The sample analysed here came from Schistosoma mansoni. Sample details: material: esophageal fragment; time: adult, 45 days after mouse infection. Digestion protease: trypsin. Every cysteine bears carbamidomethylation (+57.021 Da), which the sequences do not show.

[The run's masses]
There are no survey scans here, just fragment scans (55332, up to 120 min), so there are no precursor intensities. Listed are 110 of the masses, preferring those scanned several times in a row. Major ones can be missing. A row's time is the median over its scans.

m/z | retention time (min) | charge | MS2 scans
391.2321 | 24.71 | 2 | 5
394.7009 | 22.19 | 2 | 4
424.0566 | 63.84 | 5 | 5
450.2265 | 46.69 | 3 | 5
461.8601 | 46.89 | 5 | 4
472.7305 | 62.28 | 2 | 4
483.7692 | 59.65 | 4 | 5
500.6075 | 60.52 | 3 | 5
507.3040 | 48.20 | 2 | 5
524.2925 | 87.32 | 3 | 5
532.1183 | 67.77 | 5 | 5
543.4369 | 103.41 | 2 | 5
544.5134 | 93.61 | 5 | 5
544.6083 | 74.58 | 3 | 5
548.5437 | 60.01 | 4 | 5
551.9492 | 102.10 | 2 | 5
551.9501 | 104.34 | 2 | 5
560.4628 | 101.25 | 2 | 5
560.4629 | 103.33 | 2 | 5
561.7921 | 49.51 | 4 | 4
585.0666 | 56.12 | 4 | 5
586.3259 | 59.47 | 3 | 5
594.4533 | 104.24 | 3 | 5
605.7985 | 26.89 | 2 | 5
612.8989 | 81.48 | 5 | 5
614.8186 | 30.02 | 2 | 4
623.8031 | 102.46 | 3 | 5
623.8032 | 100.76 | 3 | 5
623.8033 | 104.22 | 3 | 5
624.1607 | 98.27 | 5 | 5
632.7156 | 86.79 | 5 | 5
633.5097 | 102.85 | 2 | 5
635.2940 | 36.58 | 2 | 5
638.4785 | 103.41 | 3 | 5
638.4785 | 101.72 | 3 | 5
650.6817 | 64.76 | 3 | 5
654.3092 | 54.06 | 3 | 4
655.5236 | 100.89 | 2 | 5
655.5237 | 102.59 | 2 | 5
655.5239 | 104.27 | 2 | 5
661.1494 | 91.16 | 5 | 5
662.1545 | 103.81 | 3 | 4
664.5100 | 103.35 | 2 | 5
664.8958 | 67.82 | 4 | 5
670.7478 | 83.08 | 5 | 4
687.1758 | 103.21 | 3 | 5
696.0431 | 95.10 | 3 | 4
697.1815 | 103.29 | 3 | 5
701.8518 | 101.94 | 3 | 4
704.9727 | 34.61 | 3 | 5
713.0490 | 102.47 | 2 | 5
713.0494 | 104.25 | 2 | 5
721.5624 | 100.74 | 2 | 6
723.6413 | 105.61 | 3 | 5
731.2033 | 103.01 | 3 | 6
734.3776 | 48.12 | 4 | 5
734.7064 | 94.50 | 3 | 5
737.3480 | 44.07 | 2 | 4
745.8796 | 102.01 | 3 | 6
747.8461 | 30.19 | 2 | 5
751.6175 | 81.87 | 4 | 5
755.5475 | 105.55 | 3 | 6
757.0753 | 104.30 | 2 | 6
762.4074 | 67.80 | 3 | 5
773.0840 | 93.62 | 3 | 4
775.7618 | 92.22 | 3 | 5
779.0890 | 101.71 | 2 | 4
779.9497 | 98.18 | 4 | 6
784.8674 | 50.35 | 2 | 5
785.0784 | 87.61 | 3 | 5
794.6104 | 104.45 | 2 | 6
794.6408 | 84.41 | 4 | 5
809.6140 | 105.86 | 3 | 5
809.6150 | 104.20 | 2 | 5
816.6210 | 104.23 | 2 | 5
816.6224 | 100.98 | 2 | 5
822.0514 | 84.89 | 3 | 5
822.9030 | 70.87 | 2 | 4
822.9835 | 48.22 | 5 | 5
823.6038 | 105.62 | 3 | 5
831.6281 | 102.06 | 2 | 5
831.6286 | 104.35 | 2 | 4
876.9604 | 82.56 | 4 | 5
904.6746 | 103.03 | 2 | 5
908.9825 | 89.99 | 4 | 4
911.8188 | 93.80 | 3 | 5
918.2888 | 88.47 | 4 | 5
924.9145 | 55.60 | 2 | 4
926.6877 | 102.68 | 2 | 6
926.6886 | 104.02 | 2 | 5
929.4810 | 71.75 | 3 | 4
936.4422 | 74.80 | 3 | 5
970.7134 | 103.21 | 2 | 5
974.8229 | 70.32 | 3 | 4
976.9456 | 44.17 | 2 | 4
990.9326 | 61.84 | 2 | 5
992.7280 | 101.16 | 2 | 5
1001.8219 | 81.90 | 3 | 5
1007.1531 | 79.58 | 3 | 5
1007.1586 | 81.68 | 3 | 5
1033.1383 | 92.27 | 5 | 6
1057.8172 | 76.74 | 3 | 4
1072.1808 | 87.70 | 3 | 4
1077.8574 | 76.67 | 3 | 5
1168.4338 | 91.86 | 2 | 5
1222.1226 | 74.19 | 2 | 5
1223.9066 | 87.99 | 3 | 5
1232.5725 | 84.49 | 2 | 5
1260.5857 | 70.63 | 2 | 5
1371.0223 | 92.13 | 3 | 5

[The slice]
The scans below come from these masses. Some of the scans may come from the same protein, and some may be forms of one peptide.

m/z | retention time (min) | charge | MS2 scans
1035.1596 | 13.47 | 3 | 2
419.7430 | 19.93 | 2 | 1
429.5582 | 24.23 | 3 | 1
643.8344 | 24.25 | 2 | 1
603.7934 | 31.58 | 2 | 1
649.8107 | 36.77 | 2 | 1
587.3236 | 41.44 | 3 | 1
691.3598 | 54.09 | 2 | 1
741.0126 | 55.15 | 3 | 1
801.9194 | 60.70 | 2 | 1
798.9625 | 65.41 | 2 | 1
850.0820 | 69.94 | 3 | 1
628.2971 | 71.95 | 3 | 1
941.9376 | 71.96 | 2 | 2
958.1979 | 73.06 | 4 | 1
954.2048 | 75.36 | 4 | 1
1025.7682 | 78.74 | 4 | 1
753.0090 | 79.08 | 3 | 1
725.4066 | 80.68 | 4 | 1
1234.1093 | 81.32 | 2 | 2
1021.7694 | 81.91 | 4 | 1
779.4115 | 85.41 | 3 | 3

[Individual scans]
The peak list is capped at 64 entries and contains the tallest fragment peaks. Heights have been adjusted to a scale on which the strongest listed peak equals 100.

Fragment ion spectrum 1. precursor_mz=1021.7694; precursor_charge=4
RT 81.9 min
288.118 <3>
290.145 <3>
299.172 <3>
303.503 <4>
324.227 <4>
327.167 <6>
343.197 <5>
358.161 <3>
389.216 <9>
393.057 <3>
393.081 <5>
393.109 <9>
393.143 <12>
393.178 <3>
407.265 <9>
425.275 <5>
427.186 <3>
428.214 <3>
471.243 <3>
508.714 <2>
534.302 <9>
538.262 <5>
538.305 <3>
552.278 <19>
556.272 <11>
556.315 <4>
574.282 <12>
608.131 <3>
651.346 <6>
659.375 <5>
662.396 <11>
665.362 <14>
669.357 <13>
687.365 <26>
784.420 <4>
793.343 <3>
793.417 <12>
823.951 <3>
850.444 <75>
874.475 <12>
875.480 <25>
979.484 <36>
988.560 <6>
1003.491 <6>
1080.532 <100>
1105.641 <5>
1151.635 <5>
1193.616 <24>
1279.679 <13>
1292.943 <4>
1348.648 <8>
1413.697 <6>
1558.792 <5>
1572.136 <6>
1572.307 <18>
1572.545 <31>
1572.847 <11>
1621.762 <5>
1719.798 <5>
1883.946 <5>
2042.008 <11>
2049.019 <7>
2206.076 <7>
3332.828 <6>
Assigned peaks:
1080.532 y_9
850.444 y_7
979.484 y_8
687.365 b_7
1193.616 y_10
552.278 y_4
665.362 y_5
669.357 b_7-H2O
793.417 y_6
574.282 b_6
556.272 b_6-H2O
389.216 y_3
1413.697 y_12
327.167 b_4-H2O
659.375 a_7
425.275 int. PILT
343.197 int. ITQ
556.315 int. PILTM
324.227 int. IPI
784.420 b_8
428.214 b_5-H2O
299.172 int. GQI
290.145 y_2
288.118 int. TEG
Possible sequences:
  SGSITQIPILTMPNDDITHPIPDLTGYITEGQIYVDR (90%)

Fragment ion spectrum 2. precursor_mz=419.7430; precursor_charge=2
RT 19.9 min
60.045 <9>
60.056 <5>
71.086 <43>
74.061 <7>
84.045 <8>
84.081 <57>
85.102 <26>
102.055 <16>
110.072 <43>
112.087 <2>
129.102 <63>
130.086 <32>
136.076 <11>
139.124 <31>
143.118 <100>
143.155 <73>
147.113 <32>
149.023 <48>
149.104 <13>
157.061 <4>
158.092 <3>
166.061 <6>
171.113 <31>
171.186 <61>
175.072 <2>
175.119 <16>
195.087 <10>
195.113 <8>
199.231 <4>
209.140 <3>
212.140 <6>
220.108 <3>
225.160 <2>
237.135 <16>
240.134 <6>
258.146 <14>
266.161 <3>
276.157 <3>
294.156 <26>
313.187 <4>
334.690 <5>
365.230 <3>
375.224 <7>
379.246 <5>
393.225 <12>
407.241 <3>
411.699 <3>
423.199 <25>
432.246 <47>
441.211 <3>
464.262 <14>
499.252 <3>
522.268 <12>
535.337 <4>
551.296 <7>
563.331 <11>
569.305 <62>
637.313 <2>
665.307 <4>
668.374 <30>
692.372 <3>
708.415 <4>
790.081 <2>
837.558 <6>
Assigned peaks:
143.118 a_2
129.102 y_1-H2O
569.305 y_5
84.081 imm. K-NH3
432.246 y_4
110.072 imm. H
147.113 y_1
130.086 y_1-NH3
171.113 b_2
668.374 y_6
294.156 int. VHG
423.199 int. HGVE
102.055 imm. E
464.262 b_5
258.146 y_2-H2O
393.225 int. VHGV
563.331 b_6
84.045 imm. E-H2O
551.296 y_5-H2O
375.224 y_3
379.246 a_4
334.690 y_6++
535.337 a_6
407.241 b_4
276.157 y_2
692.372 b_7
Possible sequences:
  GIVHGVEK (99%)

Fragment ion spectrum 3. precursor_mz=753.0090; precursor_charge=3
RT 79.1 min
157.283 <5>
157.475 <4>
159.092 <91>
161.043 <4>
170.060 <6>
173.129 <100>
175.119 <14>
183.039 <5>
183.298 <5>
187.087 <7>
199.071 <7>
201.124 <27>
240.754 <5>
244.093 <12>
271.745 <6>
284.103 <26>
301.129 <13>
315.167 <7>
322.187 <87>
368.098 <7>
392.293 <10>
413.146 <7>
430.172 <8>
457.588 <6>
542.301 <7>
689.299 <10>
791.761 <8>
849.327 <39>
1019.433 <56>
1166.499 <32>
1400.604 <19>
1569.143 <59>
Assigned peaks:
173.129 a_2
159.092 imm. W
322.187 y_2
1019.433 y_8
849.327 y_6
1166.499 y_9
201.124 b_2
1400.604 y_11
175.119 y_1
301.129 int. WN
244.093 int. NE
689.299 y_5
430.172 int. WNE
315.167 int. VQS
Possible sequences:
  TVWNEVQSFFGICHDDFR (90%)

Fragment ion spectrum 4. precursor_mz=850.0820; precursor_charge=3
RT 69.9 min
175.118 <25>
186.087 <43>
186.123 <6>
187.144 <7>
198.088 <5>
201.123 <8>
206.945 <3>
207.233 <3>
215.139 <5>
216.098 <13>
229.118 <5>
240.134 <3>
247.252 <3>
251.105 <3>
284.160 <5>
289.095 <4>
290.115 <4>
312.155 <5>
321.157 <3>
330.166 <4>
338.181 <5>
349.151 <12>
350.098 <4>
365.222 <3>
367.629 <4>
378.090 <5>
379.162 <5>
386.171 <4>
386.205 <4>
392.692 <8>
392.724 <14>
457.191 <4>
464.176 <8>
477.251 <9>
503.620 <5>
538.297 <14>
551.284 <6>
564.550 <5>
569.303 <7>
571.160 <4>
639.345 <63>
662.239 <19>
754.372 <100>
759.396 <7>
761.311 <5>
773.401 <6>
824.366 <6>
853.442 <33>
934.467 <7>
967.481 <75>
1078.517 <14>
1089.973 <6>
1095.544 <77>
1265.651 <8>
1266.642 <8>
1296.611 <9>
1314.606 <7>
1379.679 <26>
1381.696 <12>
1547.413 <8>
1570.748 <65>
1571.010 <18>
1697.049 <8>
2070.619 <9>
Assigned peaks:
754.372 y_6
1095.544 y_9
967.481 y_8
639.345 y_5
186.087 b_2
853.442 y_7
1379.679 y_12
175.118 y_1
538.297 y_4
1078.517 y_9-NH3
216.098 int. NT
349.151 b_3
464.176 b_4
1265.651 y_11
201.123 int. SL
187.144 int. LT-CO
379.162 int. TYN
198.088 int. NT-H2O
215.139 int. LT
312.155 int. DLT-H2O
229.118 int. DL
338.181 y_2
330.166 int. DLT
386.205 int. TLNG
321.157 a_3
Possible sequences:
  NAYDLTYNTLNGIQNVDTSLYR (99%)

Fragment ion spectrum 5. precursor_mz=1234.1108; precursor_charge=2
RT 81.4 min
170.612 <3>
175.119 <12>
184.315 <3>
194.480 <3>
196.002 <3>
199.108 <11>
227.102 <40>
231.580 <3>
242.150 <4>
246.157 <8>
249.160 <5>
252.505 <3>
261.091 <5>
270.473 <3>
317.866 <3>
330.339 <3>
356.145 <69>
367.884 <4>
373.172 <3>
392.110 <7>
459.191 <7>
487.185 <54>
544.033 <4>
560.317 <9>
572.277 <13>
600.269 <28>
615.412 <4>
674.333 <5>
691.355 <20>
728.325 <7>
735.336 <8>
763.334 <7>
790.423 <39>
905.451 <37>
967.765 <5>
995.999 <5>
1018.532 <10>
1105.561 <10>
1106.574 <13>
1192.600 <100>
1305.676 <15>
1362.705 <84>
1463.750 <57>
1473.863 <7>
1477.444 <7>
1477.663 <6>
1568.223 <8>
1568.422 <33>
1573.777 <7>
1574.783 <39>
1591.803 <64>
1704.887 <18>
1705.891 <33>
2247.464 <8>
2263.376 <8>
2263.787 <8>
Assigned peaks:
1192.600 y_11
1362.705 y_13
356.145 int. PEE
1591.803 y_15
1463.750 y_14
487.185 int. PEEM
227.102 int. PE
790.423 y_7
1574.783 y_15-NH3
905.451 y_8
1705.891 y_16 iso1
600.269 int. PEEMI
691.355 y_6
1704.887 y_16
1305.676 y_12
1106.574 y_10 iso1
175.119 y_1
199.108 int. PE-CO
1105.561 y_10
1018.532 y_9
560.317 y_5
735.336 a_6
246.157 y_2
728.325 int. PEEMIQ
763.334 b_6
249.160 a_2
674.333 y_6-NH3
261.091 int. EM
242.150 int. IQ
Possible sequences:
  IYPEEMIQTGISSIDVMNSIAR (99%)

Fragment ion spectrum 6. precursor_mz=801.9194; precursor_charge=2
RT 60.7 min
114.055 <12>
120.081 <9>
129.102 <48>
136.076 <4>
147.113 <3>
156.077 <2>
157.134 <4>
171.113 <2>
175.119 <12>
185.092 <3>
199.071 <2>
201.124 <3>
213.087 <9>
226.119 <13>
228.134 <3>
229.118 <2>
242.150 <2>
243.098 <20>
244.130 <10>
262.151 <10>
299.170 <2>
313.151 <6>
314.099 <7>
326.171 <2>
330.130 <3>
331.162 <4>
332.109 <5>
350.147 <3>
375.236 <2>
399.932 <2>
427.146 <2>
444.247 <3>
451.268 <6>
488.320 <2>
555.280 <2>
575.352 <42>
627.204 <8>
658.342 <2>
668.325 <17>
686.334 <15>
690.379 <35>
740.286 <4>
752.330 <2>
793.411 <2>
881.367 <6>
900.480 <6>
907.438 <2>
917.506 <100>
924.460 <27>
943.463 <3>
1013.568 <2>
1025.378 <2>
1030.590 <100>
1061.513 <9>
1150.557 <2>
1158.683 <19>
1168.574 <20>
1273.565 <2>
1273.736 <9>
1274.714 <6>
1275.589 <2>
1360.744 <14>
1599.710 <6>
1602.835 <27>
Assigned peaks:
917.506 y_8
1030.590 y_9
575.352 y_5
690.379 y_6
1602.835 prec
243.098 b_2
1158.683 y_10
668.325 b_6-H2O
686.334 b_6
1360.744 y_12
114.055 b_1
175.119 y_1
244.130 int. DK
262.151 y_2
314.099 int. ESD-H2O
313.151 int. SDK-H2O
900.480 y_8-NH3
332.109 int. ESD
331.162 int. SDK
201.124 int. SL
330.130 b_3
444.247 int. SDKL
228.134 int. LN
427.146 b_4-H2O
375.236 y_3
1013.568 y_9-NH3
488.320 y_4
658.342 a_6
793.411 prec-NH3++
229.118 int. ID
Possible sequences:
  [Acetyl]-AESDKLNIDSLISR (99%)
Probable second peptide in the scan: DSDGDHIPDHIDTDDDNDGIPDLQDPDHPNFDYLR/5 at m/z 801.54, with y_3 451.268, b_6 627.204, b_7 740.286, y_7 924.460, y_8 1061.513

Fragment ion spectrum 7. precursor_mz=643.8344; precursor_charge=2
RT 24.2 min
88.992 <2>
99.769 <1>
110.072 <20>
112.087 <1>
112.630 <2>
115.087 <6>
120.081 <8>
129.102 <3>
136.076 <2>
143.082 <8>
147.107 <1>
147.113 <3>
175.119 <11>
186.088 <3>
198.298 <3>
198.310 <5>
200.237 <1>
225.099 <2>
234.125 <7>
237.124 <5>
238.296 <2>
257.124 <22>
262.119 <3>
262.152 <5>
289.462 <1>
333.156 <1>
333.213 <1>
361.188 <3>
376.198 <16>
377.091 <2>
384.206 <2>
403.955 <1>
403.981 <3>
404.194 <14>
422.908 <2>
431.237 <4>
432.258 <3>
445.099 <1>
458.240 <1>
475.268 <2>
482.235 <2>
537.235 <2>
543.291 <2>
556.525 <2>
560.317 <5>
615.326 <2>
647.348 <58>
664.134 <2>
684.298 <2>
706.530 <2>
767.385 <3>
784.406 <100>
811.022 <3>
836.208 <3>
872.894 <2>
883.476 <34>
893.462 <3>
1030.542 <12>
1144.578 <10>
Assigned peaks:
784.406 y_7
647.348 y_6
883.476 y_8
257.124 b_3
110.072 imm. H
376.198 a_4
404.194 b_4
1030.542 y_9
175.119 y_1
1144.578 y_10
120.081 imm. F
143.082 b_2
234.125 int. NF-CO
115.087 a_2
262.152 y_2
560.317 y_5
186.088 int. AN
262.119 int. NF
432.258 y_4
767.385 y_7-NH3
361.188 int. NFV
384.206 int. FVH
225.099 int. HS
543.291 y_5-NH3
333.156 int. ANF
112.087 imm. R-NH3
Possible sequences:
  AANFVHSQAVSR (99%)

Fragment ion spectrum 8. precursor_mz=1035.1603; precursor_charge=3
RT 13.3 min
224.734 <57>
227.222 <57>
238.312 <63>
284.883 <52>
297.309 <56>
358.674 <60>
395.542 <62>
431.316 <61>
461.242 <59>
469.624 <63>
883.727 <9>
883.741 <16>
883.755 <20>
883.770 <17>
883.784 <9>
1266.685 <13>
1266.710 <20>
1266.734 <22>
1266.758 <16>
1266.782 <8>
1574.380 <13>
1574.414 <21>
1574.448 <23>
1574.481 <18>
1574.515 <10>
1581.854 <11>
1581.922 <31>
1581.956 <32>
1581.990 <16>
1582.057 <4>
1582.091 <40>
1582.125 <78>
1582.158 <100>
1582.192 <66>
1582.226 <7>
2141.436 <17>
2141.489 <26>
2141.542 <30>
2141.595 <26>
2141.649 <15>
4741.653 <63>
Assigned peaks: none
Possible sequences: unidentified

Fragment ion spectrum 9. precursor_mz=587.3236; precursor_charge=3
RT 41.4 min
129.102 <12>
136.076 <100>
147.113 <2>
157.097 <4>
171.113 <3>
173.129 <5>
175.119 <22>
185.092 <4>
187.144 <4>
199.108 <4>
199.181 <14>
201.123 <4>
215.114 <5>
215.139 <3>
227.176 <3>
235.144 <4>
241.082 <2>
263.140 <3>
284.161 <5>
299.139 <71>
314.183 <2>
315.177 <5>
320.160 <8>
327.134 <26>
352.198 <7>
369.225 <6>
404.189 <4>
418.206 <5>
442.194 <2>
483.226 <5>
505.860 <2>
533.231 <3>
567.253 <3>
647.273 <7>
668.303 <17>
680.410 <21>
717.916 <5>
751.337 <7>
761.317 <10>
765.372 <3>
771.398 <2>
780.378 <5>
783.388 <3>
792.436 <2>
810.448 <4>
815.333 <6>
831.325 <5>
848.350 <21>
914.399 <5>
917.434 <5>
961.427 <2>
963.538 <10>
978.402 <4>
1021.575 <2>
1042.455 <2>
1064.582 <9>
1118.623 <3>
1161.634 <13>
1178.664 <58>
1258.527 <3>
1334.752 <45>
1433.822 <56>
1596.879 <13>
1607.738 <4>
Assigned peaks:
136.076 imm. Y
299.139 a_2
1178.664 y_11
1433.822 y_14
1334.752 y_13
327.134 b_2
175.119 y_1
680.410 y_6
1161.634 y_11-NH3
1596.879 y_15
129.102 int. VG-CO
963.538 y_9-NH3
1064.582 y_10-NH3
320.160 int. YVG
352.198 y_3-NH3
369.225 y_3
483.226 b_4
199.108 int. PT
235.144 int. YV-CO
187.144 int. IT-CO
157.097 int. VG
263.140 int. YV
215.139 int. IT
171.113 int. PT-CO
Possible sequences:
  YYVGVPTGSRPITPPR (99%)

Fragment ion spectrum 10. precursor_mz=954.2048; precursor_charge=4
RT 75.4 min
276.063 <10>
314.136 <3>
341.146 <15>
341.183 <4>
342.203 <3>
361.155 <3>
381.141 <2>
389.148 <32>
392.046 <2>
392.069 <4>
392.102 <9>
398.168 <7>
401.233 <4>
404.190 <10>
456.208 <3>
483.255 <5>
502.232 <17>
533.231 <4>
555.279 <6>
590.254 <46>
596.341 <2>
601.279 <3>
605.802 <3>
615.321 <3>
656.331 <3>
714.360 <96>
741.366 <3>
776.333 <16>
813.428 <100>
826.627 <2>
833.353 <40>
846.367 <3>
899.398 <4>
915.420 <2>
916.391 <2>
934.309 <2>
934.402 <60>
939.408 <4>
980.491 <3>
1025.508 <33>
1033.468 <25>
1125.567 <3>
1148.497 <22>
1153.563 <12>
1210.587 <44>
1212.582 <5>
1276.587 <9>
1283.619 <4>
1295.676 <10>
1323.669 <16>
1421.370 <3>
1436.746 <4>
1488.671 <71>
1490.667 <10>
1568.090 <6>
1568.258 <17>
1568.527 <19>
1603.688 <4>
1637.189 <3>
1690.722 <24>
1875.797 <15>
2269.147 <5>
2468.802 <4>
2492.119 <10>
Assigned peaks:
813.428 b_7
714.360 b_6
1488.671 y_13
934.402 y_8
590.254 y_5
1210.587 b_11
833.353 y_7
1025.508 b_9
389.148 int. LCD
1033.468 y_9
1690.722 y_15
1148.497 y_10
502.232 int. LLCD
776.333 y_6
1323.669 b_12
341.146 int. PDQ
1153.563 b_10
276.063 int. CD
404.190 y_3
1295.676 a_12
1276.587 y_11
398.168 int. PDQG
555.279 int. PDKDV
533.231 y_4
1603.688 y_14
401.233 b_3
1436.746 b_13
341.183 int. PDK
456.208 int. DPDK
314.136 int. PTD
1125.567 a_10
605.802 b_11++
342.203 int. DLL
916.391 y_8-H2O
Possible sequences:
  IMRPTDVPDQGLLCDLLWSDPDKDVTGWGENDR (99%)

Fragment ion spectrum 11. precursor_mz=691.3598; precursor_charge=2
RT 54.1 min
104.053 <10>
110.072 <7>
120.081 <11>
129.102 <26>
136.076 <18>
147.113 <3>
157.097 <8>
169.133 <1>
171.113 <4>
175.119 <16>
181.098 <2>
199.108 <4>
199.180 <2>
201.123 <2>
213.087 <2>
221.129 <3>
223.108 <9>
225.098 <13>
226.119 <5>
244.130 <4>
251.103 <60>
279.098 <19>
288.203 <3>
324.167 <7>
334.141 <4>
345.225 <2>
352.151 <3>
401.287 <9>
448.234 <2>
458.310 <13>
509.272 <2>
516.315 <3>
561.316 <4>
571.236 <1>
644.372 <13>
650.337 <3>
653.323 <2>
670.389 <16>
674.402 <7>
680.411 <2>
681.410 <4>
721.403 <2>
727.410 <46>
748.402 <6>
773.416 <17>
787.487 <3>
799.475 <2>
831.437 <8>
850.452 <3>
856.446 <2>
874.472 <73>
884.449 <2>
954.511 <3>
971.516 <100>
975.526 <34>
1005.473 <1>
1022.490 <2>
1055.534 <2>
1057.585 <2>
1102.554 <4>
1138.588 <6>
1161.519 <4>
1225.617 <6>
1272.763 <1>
Assigned peaks:
874.472 y_8
251.103 int. SY
727.410 y_7
975.526 y_9
129.102 a_2
136.076 imm. Y
670.389 y_6
175.119 y_1
458.310 y_4
120.081 imm. F
223.108 int. SY-CO
157.097 b_2
1138.588 y_10
1225.617 y_11
226.119 b_3-H2O
244.130 b_3
171.113 int. VA
334.141 int. SYT-H2O
352.151 int. SYT
213.087 int. PD
345.225 y_3
Possible sequences:
  GVSYTFGPDIVAR (99%)
Probable second peptide in the scan: DYMPTEQDILR/2 at m/z 690.83, with b_2 279.098, y_2 288.203, y_3 401.287, y_4 516.315, y_5 644.372, y_6 773.416, y_8 971.516, y_9 1102.554

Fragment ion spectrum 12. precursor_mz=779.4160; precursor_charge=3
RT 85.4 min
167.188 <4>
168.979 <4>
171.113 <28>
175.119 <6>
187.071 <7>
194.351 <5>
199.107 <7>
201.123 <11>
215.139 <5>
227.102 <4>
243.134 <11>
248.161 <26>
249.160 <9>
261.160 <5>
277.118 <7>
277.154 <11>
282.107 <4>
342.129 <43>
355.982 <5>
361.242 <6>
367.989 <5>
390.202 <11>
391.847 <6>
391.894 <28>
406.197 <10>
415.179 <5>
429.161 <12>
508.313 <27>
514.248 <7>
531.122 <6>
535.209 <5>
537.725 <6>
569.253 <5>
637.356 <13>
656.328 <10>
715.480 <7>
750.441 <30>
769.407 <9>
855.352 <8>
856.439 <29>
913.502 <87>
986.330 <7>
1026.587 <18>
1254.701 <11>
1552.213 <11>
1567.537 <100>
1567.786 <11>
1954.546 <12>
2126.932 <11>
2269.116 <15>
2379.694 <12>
Assigned peaks:
913.502 y_7
342.129 int. PED
750.441 y_6
856.439 b_9
171.113 b_2
508.313 y_4
248.161 y_2
1026.587 y_8
637.356 y_5
429.161 int. SPED
390.202 int. LEF
1254.701 y_10
406.197 int. YLE
656.328 b_7
769.407 b_8
361.242 y_3
415.179 int. VGEE
Possible sequences:
  AVVGEEALSPEDLLYLEFLTK (99%)

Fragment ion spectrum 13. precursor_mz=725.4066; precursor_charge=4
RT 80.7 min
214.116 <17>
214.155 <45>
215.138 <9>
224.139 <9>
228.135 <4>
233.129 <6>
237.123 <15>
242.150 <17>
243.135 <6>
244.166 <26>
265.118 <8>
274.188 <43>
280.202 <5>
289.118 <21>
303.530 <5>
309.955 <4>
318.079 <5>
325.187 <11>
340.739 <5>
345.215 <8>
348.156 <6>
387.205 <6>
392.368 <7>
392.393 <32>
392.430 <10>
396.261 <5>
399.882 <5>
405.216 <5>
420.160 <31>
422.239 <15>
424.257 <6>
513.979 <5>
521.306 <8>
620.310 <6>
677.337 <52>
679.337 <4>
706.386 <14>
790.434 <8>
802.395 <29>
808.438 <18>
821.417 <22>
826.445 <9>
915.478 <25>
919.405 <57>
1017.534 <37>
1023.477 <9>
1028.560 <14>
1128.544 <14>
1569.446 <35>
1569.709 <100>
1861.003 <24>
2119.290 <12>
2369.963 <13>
Assigned peaks:
677.337 y_6
214.155 a_2
1861.003 y_17
808.438 b_7-H2O
242.150 b_2
422.239 int. PPIN
1028.560 y_19-NH3++
325.187 int. PIN
826.445 b_7
224.139 b_2-H2O
790.434 y_7
521.306 int. PPINV
424.257 int. PINV
387.205 b_3-H2O
620.310 y_5
405.216 b_3
Possible sequences:
  QIYPPINVLPSLSRLMKSAIGVNMTR (90%)

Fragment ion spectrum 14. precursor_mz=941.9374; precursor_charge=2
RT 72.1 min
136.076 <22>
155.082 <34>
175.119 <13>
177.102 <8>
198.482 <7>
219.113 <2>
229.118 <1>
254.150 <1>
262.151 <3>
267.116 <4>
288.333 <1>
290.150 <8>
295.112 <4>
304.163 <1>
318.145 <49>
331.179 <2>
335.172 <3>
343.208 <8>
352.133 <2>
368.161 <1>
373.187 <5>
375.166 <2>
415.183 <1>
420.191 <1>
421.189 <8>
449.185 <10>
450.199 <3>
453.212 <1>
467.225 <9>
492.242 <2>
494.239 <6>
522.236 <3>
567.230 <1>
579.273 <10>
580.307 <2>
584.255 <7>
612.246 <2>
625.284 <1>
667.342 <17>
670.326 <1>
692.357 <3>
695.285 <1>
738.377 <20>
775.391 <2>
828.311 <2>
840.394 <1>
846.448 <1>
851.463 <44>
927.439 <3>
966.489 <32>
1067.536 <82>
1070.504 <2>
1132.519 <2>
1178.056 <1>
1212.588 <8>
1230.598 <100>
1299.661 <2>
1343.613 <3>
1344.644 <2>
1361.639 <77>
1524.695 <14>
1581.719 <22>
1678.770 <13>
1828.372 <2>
Assigned peaks:
1230.598 y_10
1067.536 y_9
1361.639 y_11
318.145 int. PGY
851.463 y_7
155.082 int. PG
966.489 y_8
1581.719 y_13
136.076 imm. Y
738.377 y_6
667.342 y_5
1524.695 y_12
175.119 y_1
1678.770 y_14
449.185 int. PGYM
467.225 y_3
1212.588 y_10-H2O
177.102 a_2
494.239 a_5
295.112 int. YM
267.116 int. YM-CO
450.199 y_3-NH3
522.236 b_5
612.246 int. PGYMY
580.307 y_4
352.133 int. GYM
229.118 int. DL
304.163 y_2
Possible sequences:
  GFPGYMYTDLASIYER (99%)

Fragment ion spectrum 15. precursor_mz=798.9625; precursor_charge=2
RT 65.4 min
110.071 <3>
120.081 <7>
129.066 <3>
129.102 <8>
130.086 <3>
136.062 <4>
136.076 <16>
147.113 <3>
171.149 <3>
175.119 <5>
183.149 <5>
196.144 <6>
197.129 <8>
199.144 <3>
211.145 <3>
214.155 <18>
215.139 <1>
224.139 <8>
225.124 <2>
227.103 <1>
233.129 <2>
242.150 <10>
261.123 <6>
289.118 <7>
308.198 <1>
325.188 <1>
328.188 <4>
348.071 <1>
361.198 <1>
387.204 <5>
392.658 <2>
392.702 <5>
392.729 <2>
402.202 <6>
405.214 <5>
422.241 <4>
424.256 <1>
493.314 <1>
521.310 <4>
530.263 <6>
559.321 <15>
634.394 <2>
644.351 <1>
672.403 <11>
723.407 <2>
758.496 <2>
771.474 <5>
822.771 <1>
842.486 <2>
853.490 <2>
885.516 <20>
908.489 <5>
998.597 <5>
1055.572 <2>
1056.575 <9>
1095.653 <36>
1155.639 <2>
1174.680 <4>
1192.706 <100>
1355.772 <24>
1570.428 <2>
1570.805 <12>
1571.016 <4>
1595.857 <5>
Relative to scan 13, this peptide measures about 1301.69 Da lighter. The peaks in common include that scan's b_2 and b_3. Moved by the same mass: scan 13's y_17 to 559.321 (y_5 here).
Assigned peaks:
1192.706 y_11
1095.653 y_10
1355.772 y_12
885.516 y_8
214.155 a_2
136.076 imm. Y
559.321 y_5
672.403 y_6
242.150 b_2
224.139 b_2-H2O
261.123 int. YP
175.119 y_1
908.489 b_8-NH3
998.597 y_9
771.474 y_7
387.204 b_3-H2O
183.149 int. PI-CO
405.214 b_3
422.241 int. PPIN
521.310 int. PPINV
211.145 int. PI
634.394 int. PPINVL
233.129 int. YP-CO
225.124 b_2-NH3
325.188 int. PIN
424.256 int. PINV
308.198 int. PPI
Possible sequences:
  QIYPPINVLPSLSR (99%)

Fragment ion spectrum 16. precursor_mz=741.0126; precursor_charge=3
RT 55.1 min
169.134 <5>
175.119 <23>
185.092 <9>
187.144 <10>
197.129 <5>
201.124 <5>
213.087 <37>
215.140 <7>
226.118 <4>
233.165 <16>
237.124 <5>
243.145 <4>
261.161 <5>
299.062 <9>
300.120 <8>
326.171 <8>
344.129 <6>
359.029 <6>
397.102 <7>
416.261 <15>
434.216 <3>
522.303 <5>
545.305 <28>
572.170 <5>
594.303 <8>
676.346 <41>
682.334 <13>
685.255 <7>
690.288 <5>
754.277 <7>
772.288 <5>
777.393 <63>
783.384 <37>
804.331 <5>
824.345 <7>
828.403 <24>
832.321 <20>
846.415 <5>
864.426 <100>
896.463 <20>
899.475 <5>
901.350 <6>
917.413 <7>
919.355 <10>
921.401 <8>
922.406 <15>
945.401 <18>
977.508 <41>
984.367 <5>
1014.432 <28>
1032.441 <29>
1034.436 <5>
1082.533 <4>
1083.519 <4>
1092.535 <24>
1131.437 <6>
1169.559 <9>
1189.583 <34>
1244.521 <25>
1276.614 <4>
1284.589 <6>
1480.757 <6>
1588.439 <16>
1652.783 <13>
Assigned peaks:
864.426 y_7
777.393 y_6
676.346 y_5
977.508 y_8
213.087 int. PD
1189.583 y_10
1032.441 b_9
545.305 y_4
1014.432 b_9-H2O
1244.521 b_11
1092.535 y_9
175.119 y_1
832.321 b_7
945.401 b_8
233.165 a_2
416.261 y_3
185.092 int. SP
326.171 int. PDL
300.120 int. SPD
917.413 a_8
261.161 b_2
846.415 y_7-H2O
804.331 a_7
201.124 int. LS
1276.614 y_11
243.145 b_2-H2O
Possible sequences:
  IFCCHGGLSPDLSTMEQIR (99%)
Probable second peptide in the scan: LTINKPGTLDSGEITCFVTR/3 at m/z 741.39, with b_2 215.140, y_4 522.303, y_5 682.334, y_6 783.384, y_7 896.463, y_9 1082.533, y_10 1169.559, y_11 1284.589

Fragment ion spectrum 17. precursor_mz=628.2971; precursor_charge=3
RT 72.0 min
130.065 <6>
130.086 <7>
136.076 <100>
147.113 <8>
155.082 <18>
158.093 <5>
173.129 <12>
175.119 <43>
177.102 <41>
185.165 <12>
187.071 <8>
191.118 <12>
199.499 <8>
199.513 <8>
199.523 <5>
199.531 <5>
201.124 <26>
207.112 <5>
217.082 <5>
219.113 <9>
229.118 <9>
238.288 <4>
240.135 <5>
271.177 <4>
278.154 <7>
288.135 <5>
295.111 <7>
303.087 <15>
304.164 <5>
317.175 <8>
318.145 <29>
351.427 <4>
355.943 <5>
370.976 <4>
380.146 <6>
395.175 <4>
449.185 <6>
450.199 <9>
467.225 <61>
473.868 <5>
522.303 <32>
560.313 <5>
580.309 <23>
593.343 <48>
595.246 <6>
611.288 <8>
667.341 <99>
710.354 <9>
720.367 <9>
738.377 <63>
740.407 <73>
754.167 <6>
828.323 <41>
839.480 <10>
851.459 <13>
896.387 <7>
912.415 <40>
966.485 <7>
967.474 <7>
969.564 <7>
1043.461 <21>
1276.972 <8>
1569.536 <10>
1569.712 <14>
The same neutral mass as scan 14, at another charge and at about the same time. The peaks in common include scan 14's y_1, y_2, y_3, y_4, y_5, y_6, y_7 and y_8.
Assigned peaks:
136.076 imm. Y
667.341 y_5
738.377 y_6
467.225 y_3
175.119 y_1
177.102 a_2
318.145 int. PGY
201.124 int. SI
580.309 y_4
155.082 int. PG
851.459 y_7
173.129 int. SI-CO
450.199 y_3-NH3
720.367 y_6-H2O
229.118 int. DL
966.485 y_8
295.111 int. YM
449.185 int. PGYM
380.146 int. YTD
217.082 int. TD
158.093 y_1-NH3
304.164 y_2
Possible sequences:
  GFPGYMYTDLASIYER (99%)

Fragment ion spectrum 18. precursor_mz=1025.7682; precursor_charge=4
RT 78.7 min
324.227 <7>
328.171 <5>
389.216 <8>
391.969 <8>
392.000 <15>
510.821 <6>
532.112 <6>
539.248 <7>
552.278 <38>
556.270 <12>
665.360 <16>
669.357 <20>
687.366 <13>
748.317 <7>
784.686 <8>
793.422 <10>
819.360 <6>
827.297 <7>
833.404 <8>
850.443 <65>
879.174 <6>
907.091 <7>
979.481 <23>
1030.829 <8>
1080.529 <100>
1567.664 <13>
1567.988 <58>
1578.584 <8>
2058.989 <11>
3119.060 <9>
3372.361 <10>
Compared with scan 1, this peptide measures about 16.00 Da heavier. The peaks in common include that scan's b_7, y_3, y_4, y_5, y_6, y_7, y_8 and y_9.
Assigned peaks:
1080.529 y_9
850.443 y_7
552.278 y_4
979.481 y_8
669.357 b_7-H2O
665.360 y_5
687.366 b_7
556.270 b_6-H2O
793.422 y_6
389.216 y_3
833.404 y_7-NH3
1030.829 y_27+++
324.227 int. IPI
Possible sequences:
  SGSITQIPILTM[Oxidation]PNDDITHPIPDLTGYITEGQIYVDR (90%)

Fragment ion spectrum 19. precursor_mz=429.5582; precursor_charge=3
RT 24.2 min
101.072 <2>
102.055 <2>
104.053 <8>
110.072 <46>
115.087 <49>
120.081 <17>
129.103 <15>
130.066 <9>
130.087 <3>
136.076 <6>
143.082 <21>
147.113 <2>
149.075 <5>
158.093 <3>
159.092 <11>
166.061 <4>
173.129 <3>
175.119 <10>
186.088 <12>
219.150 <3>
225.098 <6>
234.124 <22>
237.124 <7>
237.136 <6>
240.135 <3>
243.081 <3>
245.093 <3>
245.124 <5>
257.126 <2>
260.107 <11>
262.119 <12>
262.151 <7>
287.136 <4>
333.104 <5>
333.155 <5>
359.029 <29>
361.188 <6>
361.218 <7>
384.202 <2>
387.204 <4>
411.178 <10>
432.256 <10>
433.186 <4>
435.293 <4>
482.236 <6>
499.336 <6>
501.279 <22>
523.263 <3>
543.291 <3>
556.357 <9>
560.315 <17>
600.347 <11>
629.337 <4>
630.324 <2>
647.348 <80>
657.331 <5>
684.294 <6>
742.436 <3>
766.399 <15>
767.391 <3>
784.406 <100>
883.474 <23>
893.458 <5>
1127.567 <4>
Same neutral mass as scan 7, in a different charge state and at about the same time. The peaks in common include scan 7's b_3, y_1, y_2, y_4, y_5, y_6, y_7 and y_8.
Assigned peaks:
784.406 y_7
647.348 y_6
115.087 a_2
110.072 imm. H
883.474 y_8
234.124 int. NF-CO
143.082 b_2
560.315 y_5
120.081 imm. F
766.399 y_7-H2O
262.119 int. NF
186.088 int. AN
432.256 y_4
175.119 y_1
262.151 y_2
361.218 y_3
225.098 int. HS
237.136 int. VH
361.188 int. NFV
333.155 int. ANF
245.124 y_2-NH3
629.337 y_6-H2O
287.136 int. SQA
1127.567 y_10-NH3
543.291 y_5-NH3
158.093 y_1-NH3
630.324 y_6-NH3
384.202 int. FVH
101.072 imm. Q
257.126 b_3
Possible sequences:
  AANFVHSQAVSR (99%)

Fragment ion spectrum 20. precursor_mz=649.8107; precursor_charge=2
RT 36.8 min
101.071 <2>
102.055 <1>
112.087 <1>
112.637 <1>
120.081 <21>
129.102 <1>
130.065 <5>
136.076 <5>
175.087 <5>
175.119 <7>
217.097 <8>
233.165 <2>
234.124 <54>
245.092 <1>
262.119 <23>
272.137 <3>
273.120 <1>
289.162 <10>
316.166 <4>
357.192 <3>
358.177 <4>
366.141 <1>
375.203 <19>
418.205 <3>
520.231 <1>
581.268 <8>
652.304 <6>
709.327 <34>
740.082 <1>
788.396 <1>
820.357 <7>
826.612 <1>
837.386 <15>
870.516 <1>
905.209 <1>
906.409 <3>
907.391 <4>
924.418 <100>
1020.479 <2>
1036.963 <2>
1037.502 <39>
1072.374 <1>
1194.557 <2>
Assigned peaks:
924.418 y_8
234.124 a_2
1037.502 y_9
709.327 y_6
262.119 b_2
120.081 imm. F
375.203 b_3
837.386 y_7
289.162 y_2
581.268 y_4
175.119 y_1
820.357 y_7-NH3
652.304 y_5
136.076 imm. Y
358.177 b_3-NH3
907.391 y_8-NH3
906.409 y_8-H2O
418.205 y_3
357.192 b_3-H2O
272.137 y_2-NH3
1020.479 y_9-NH3
101.071 imm. Q
112.087 imm. R-NH3
245.092 b_2-NH3
273.120 int. SQG
102.055 imm. E
Possible sequences:
  NFISQGAYENR (99%)

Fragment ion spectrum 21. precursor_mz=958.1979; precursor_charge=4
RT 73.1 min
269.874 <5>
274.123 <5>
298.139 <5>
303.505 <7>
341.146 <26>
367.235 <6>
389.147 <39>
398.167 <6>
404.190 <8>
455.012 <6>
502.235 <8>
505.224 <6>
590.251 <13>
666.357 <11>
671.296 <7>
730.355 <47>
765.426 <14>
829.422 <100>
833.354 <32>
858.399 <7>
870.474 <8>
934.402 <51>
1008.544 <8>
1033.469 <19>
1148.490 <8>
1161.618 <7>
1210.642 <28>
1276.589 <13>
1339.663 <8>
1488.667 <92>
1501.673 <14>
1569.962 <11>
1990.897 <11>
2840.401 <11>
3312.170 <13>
Relative to scan 10, this peptide measures about 15.97 Da heavier. The peaks in common include that scan's y_3, y_5, y_7, y_8, y_9, y_10, y_11 and y_13. Shifted by that mass: scan 10's b_12 to 1339.663.
Assigned peaks:
829.422 b_7
1488.667 y_13
934.402 y_8
730.355 b_6
389.147 int. LCD
833.354 y_7
341.146 int. PDQ
1033.469 y_9
765.426 b_7-CH4SO
590.251 y_5
1276.589 y_11
666.357 b_6-CH4SO
502.235 int. LLCD
1339.663 b_12
404.190 y_3
1148.490 y_10
398.167 int. PDQG
274.123 int. LC
Possible sequences:
  IM[Oxidation]RPTDVPDQGLLCDLLWSDPDKDVTGWGENDR (90%)

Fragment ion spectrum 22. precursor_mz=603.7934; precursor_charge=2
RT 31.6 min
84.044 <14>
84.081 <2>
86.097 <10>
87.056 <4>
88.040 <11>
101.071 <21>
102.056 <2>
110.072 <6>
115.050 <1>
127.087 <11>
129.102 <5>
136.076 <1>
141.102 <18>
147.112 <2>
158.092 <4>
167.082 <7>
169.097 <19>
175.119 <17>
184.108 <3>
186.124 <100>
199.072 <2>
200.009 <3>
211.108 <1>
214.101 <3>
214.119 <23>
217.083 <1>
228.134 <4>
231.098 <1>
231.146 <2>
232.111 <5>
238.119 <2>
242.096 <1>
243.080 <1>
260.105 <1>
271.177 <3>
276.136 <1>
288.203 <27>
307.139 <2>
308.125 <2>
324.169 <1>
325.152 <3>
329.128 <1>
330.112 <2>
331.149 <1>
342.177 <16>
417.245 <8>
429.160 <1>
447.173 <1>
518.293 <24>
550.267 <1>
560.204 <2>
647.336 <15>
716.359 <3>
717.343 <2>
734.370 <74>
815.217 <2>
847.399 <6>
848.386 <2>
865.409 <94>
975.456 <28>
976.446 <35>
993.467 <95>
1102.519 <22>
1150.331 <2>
Assigned peaks:
186.124 a_2
993.467 y_8
865.409 y_7
734.370 y_6
976.446 y_8-NH3
975.456 y_8-H2O
288.203 y_2
518.293 y_4
214.119 b_2
101.071 imm. Q
175.119 y_1
342.177 b_3
647.336 y_5
84.044 imm. E-H2O
86.097 imm. L/I
417.245 y_3
847.399 y_7-H2O
232.111 int. QM-CO
87.056 a_1
228.134 int. VQ
158.092 y_1-NH3
716.359 y_6-H2O
325.152 b_3-NH3
271.177 y_2-NH3
848.386 y_7-NH3
102.056 imm. E
199.072 int. SE-H2O
717.343 y_6-NH3
231.098 int. ET
260.105 int. QM
447.173 int. SETE
324.169 y_5++
217.083 int. SE
Possible sequences:
  NVQMSETEIR (99%)

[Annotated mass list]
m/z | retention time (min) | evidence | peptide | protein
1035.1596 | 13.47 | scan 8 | unknown | -
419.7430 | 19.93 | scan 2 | GIVHGVEK | Linker histone H1 (G4LZC4)
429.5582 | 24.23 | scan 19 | AANFVHSQAVSR | Vacuolar proton pump subunit B (G4LWA8)
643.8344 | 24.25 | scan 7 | AANFVHSQAVSR | Vacuolar proton pump subunit B (G4LWA8)
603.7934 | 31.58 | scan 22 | NVQMSETEIR | Serine/threonine-protein phosphatase (Q3ZFF5)
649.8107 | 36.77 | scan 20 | NFISQGAYENR | Vacuolar proton pump subunit B (G4LWA8)
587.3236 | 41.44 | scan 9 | YYVGVPTGSRPITPPR | Serine/threonine-protein phosphatase (Q3ZFF5)
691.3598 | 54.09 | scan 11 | GVSYTFGPDIVAR | Serine/threonine-protein phosphatase (Q3ZFF5)
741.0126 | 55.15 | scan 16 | IFCCHGGLSPDLSTMEQIR | Serine/threonine-protein phosphatase (Q3ZFF5)
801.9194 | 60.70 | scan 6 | [Acetyl]-AESDKLNIDSLISR | a variant or close relative of Serine/threonine-protein phosphatase (Q3ZFF5)
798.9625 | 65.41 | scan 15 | QIYPPINVLPSLSR | Vacuolar proton pump subunit B (G4LWA8)
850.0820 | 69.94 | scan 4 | NAYDLTYNTLNGIQNVDTSLYR | Putative p53 regulated pa26 nuclear protein sestrin (A0A3Q0KPB5)
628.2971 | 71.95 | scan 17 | GFPGYMYTDLASIYER | Vacuolar proton pump subunit B (G4LWA8)
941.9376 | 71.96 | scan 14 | GFPGYMYTDLASIYER | Vacuolar proton pump subunit B (G4LWA8)
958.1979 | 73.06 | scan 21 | IM[Oxidation]RPTDVPDQGLLCDLLWSDPDKDVTGWGENDR | Serine/threonine-protein phosphatase (Q3ZFF5)
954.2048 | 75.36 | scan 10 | IMRPTDVPDQGLLCDLLWSDPDKDVTGWGENDR | Serine/threonine-protein phosphatase (Q3ZFF5)
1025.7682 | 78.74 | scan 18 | SGSITQIPILTM[Oxidation]PNDDITHPIPDLTGYITEGQIYVDR | Vacuolar proton pump subunit B (G4LWA8)
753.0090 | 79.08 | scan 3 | TVWNEVQSFFGICHDDFR | Putative p53 regulated pa26 nuclear protein sestrin (A0A3Q0KPB5)
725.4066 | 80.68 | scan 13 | QIYPPINVLPSLSRLMKSAIGVNMTR | Vacuolar proton pump subunit B (G4LWA8)
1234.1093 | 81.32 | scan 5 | IYPEEMIQTGISSIDVMNSIAR | Vacuolar proton pump subunit B (G4LWA8)
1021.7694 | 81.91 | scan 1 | SGSITQIPILTMPNDDITHPIPDLTGYITEGQIYVDR | Vacuolar proton pump subunit B (G4LWA8)
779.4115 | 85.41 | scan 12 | AVVGEEALSPEDLLYLEFLTK | Vacuolar proton pump subunit B (G4LWA8)

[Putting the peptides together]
- Scans 1, 5, 7, 12, 13, 14, 15, 17, 18, 19 and 20: 8 peptides of Vacuolar proton pump subunit B (G4LWA8). These scans cover residues 5-16, 143-164, 302-317, 325-361, 367-392, 417-437 and 441-451 of its 486 residues.
- Scans 3 and 4: 2 peptides of Putative p53 regulated pa26 nuclear protein sestrin (A0A3Q0KPB5). These scans cover residues 506-527 and 529-546 of its 623 residues.
- Scans 6, 9, 10, 11, 16, 21 and 22: 6 peptides of Serine/threonine-protein phosphatase (Q3ZFF5) or of its close relatives.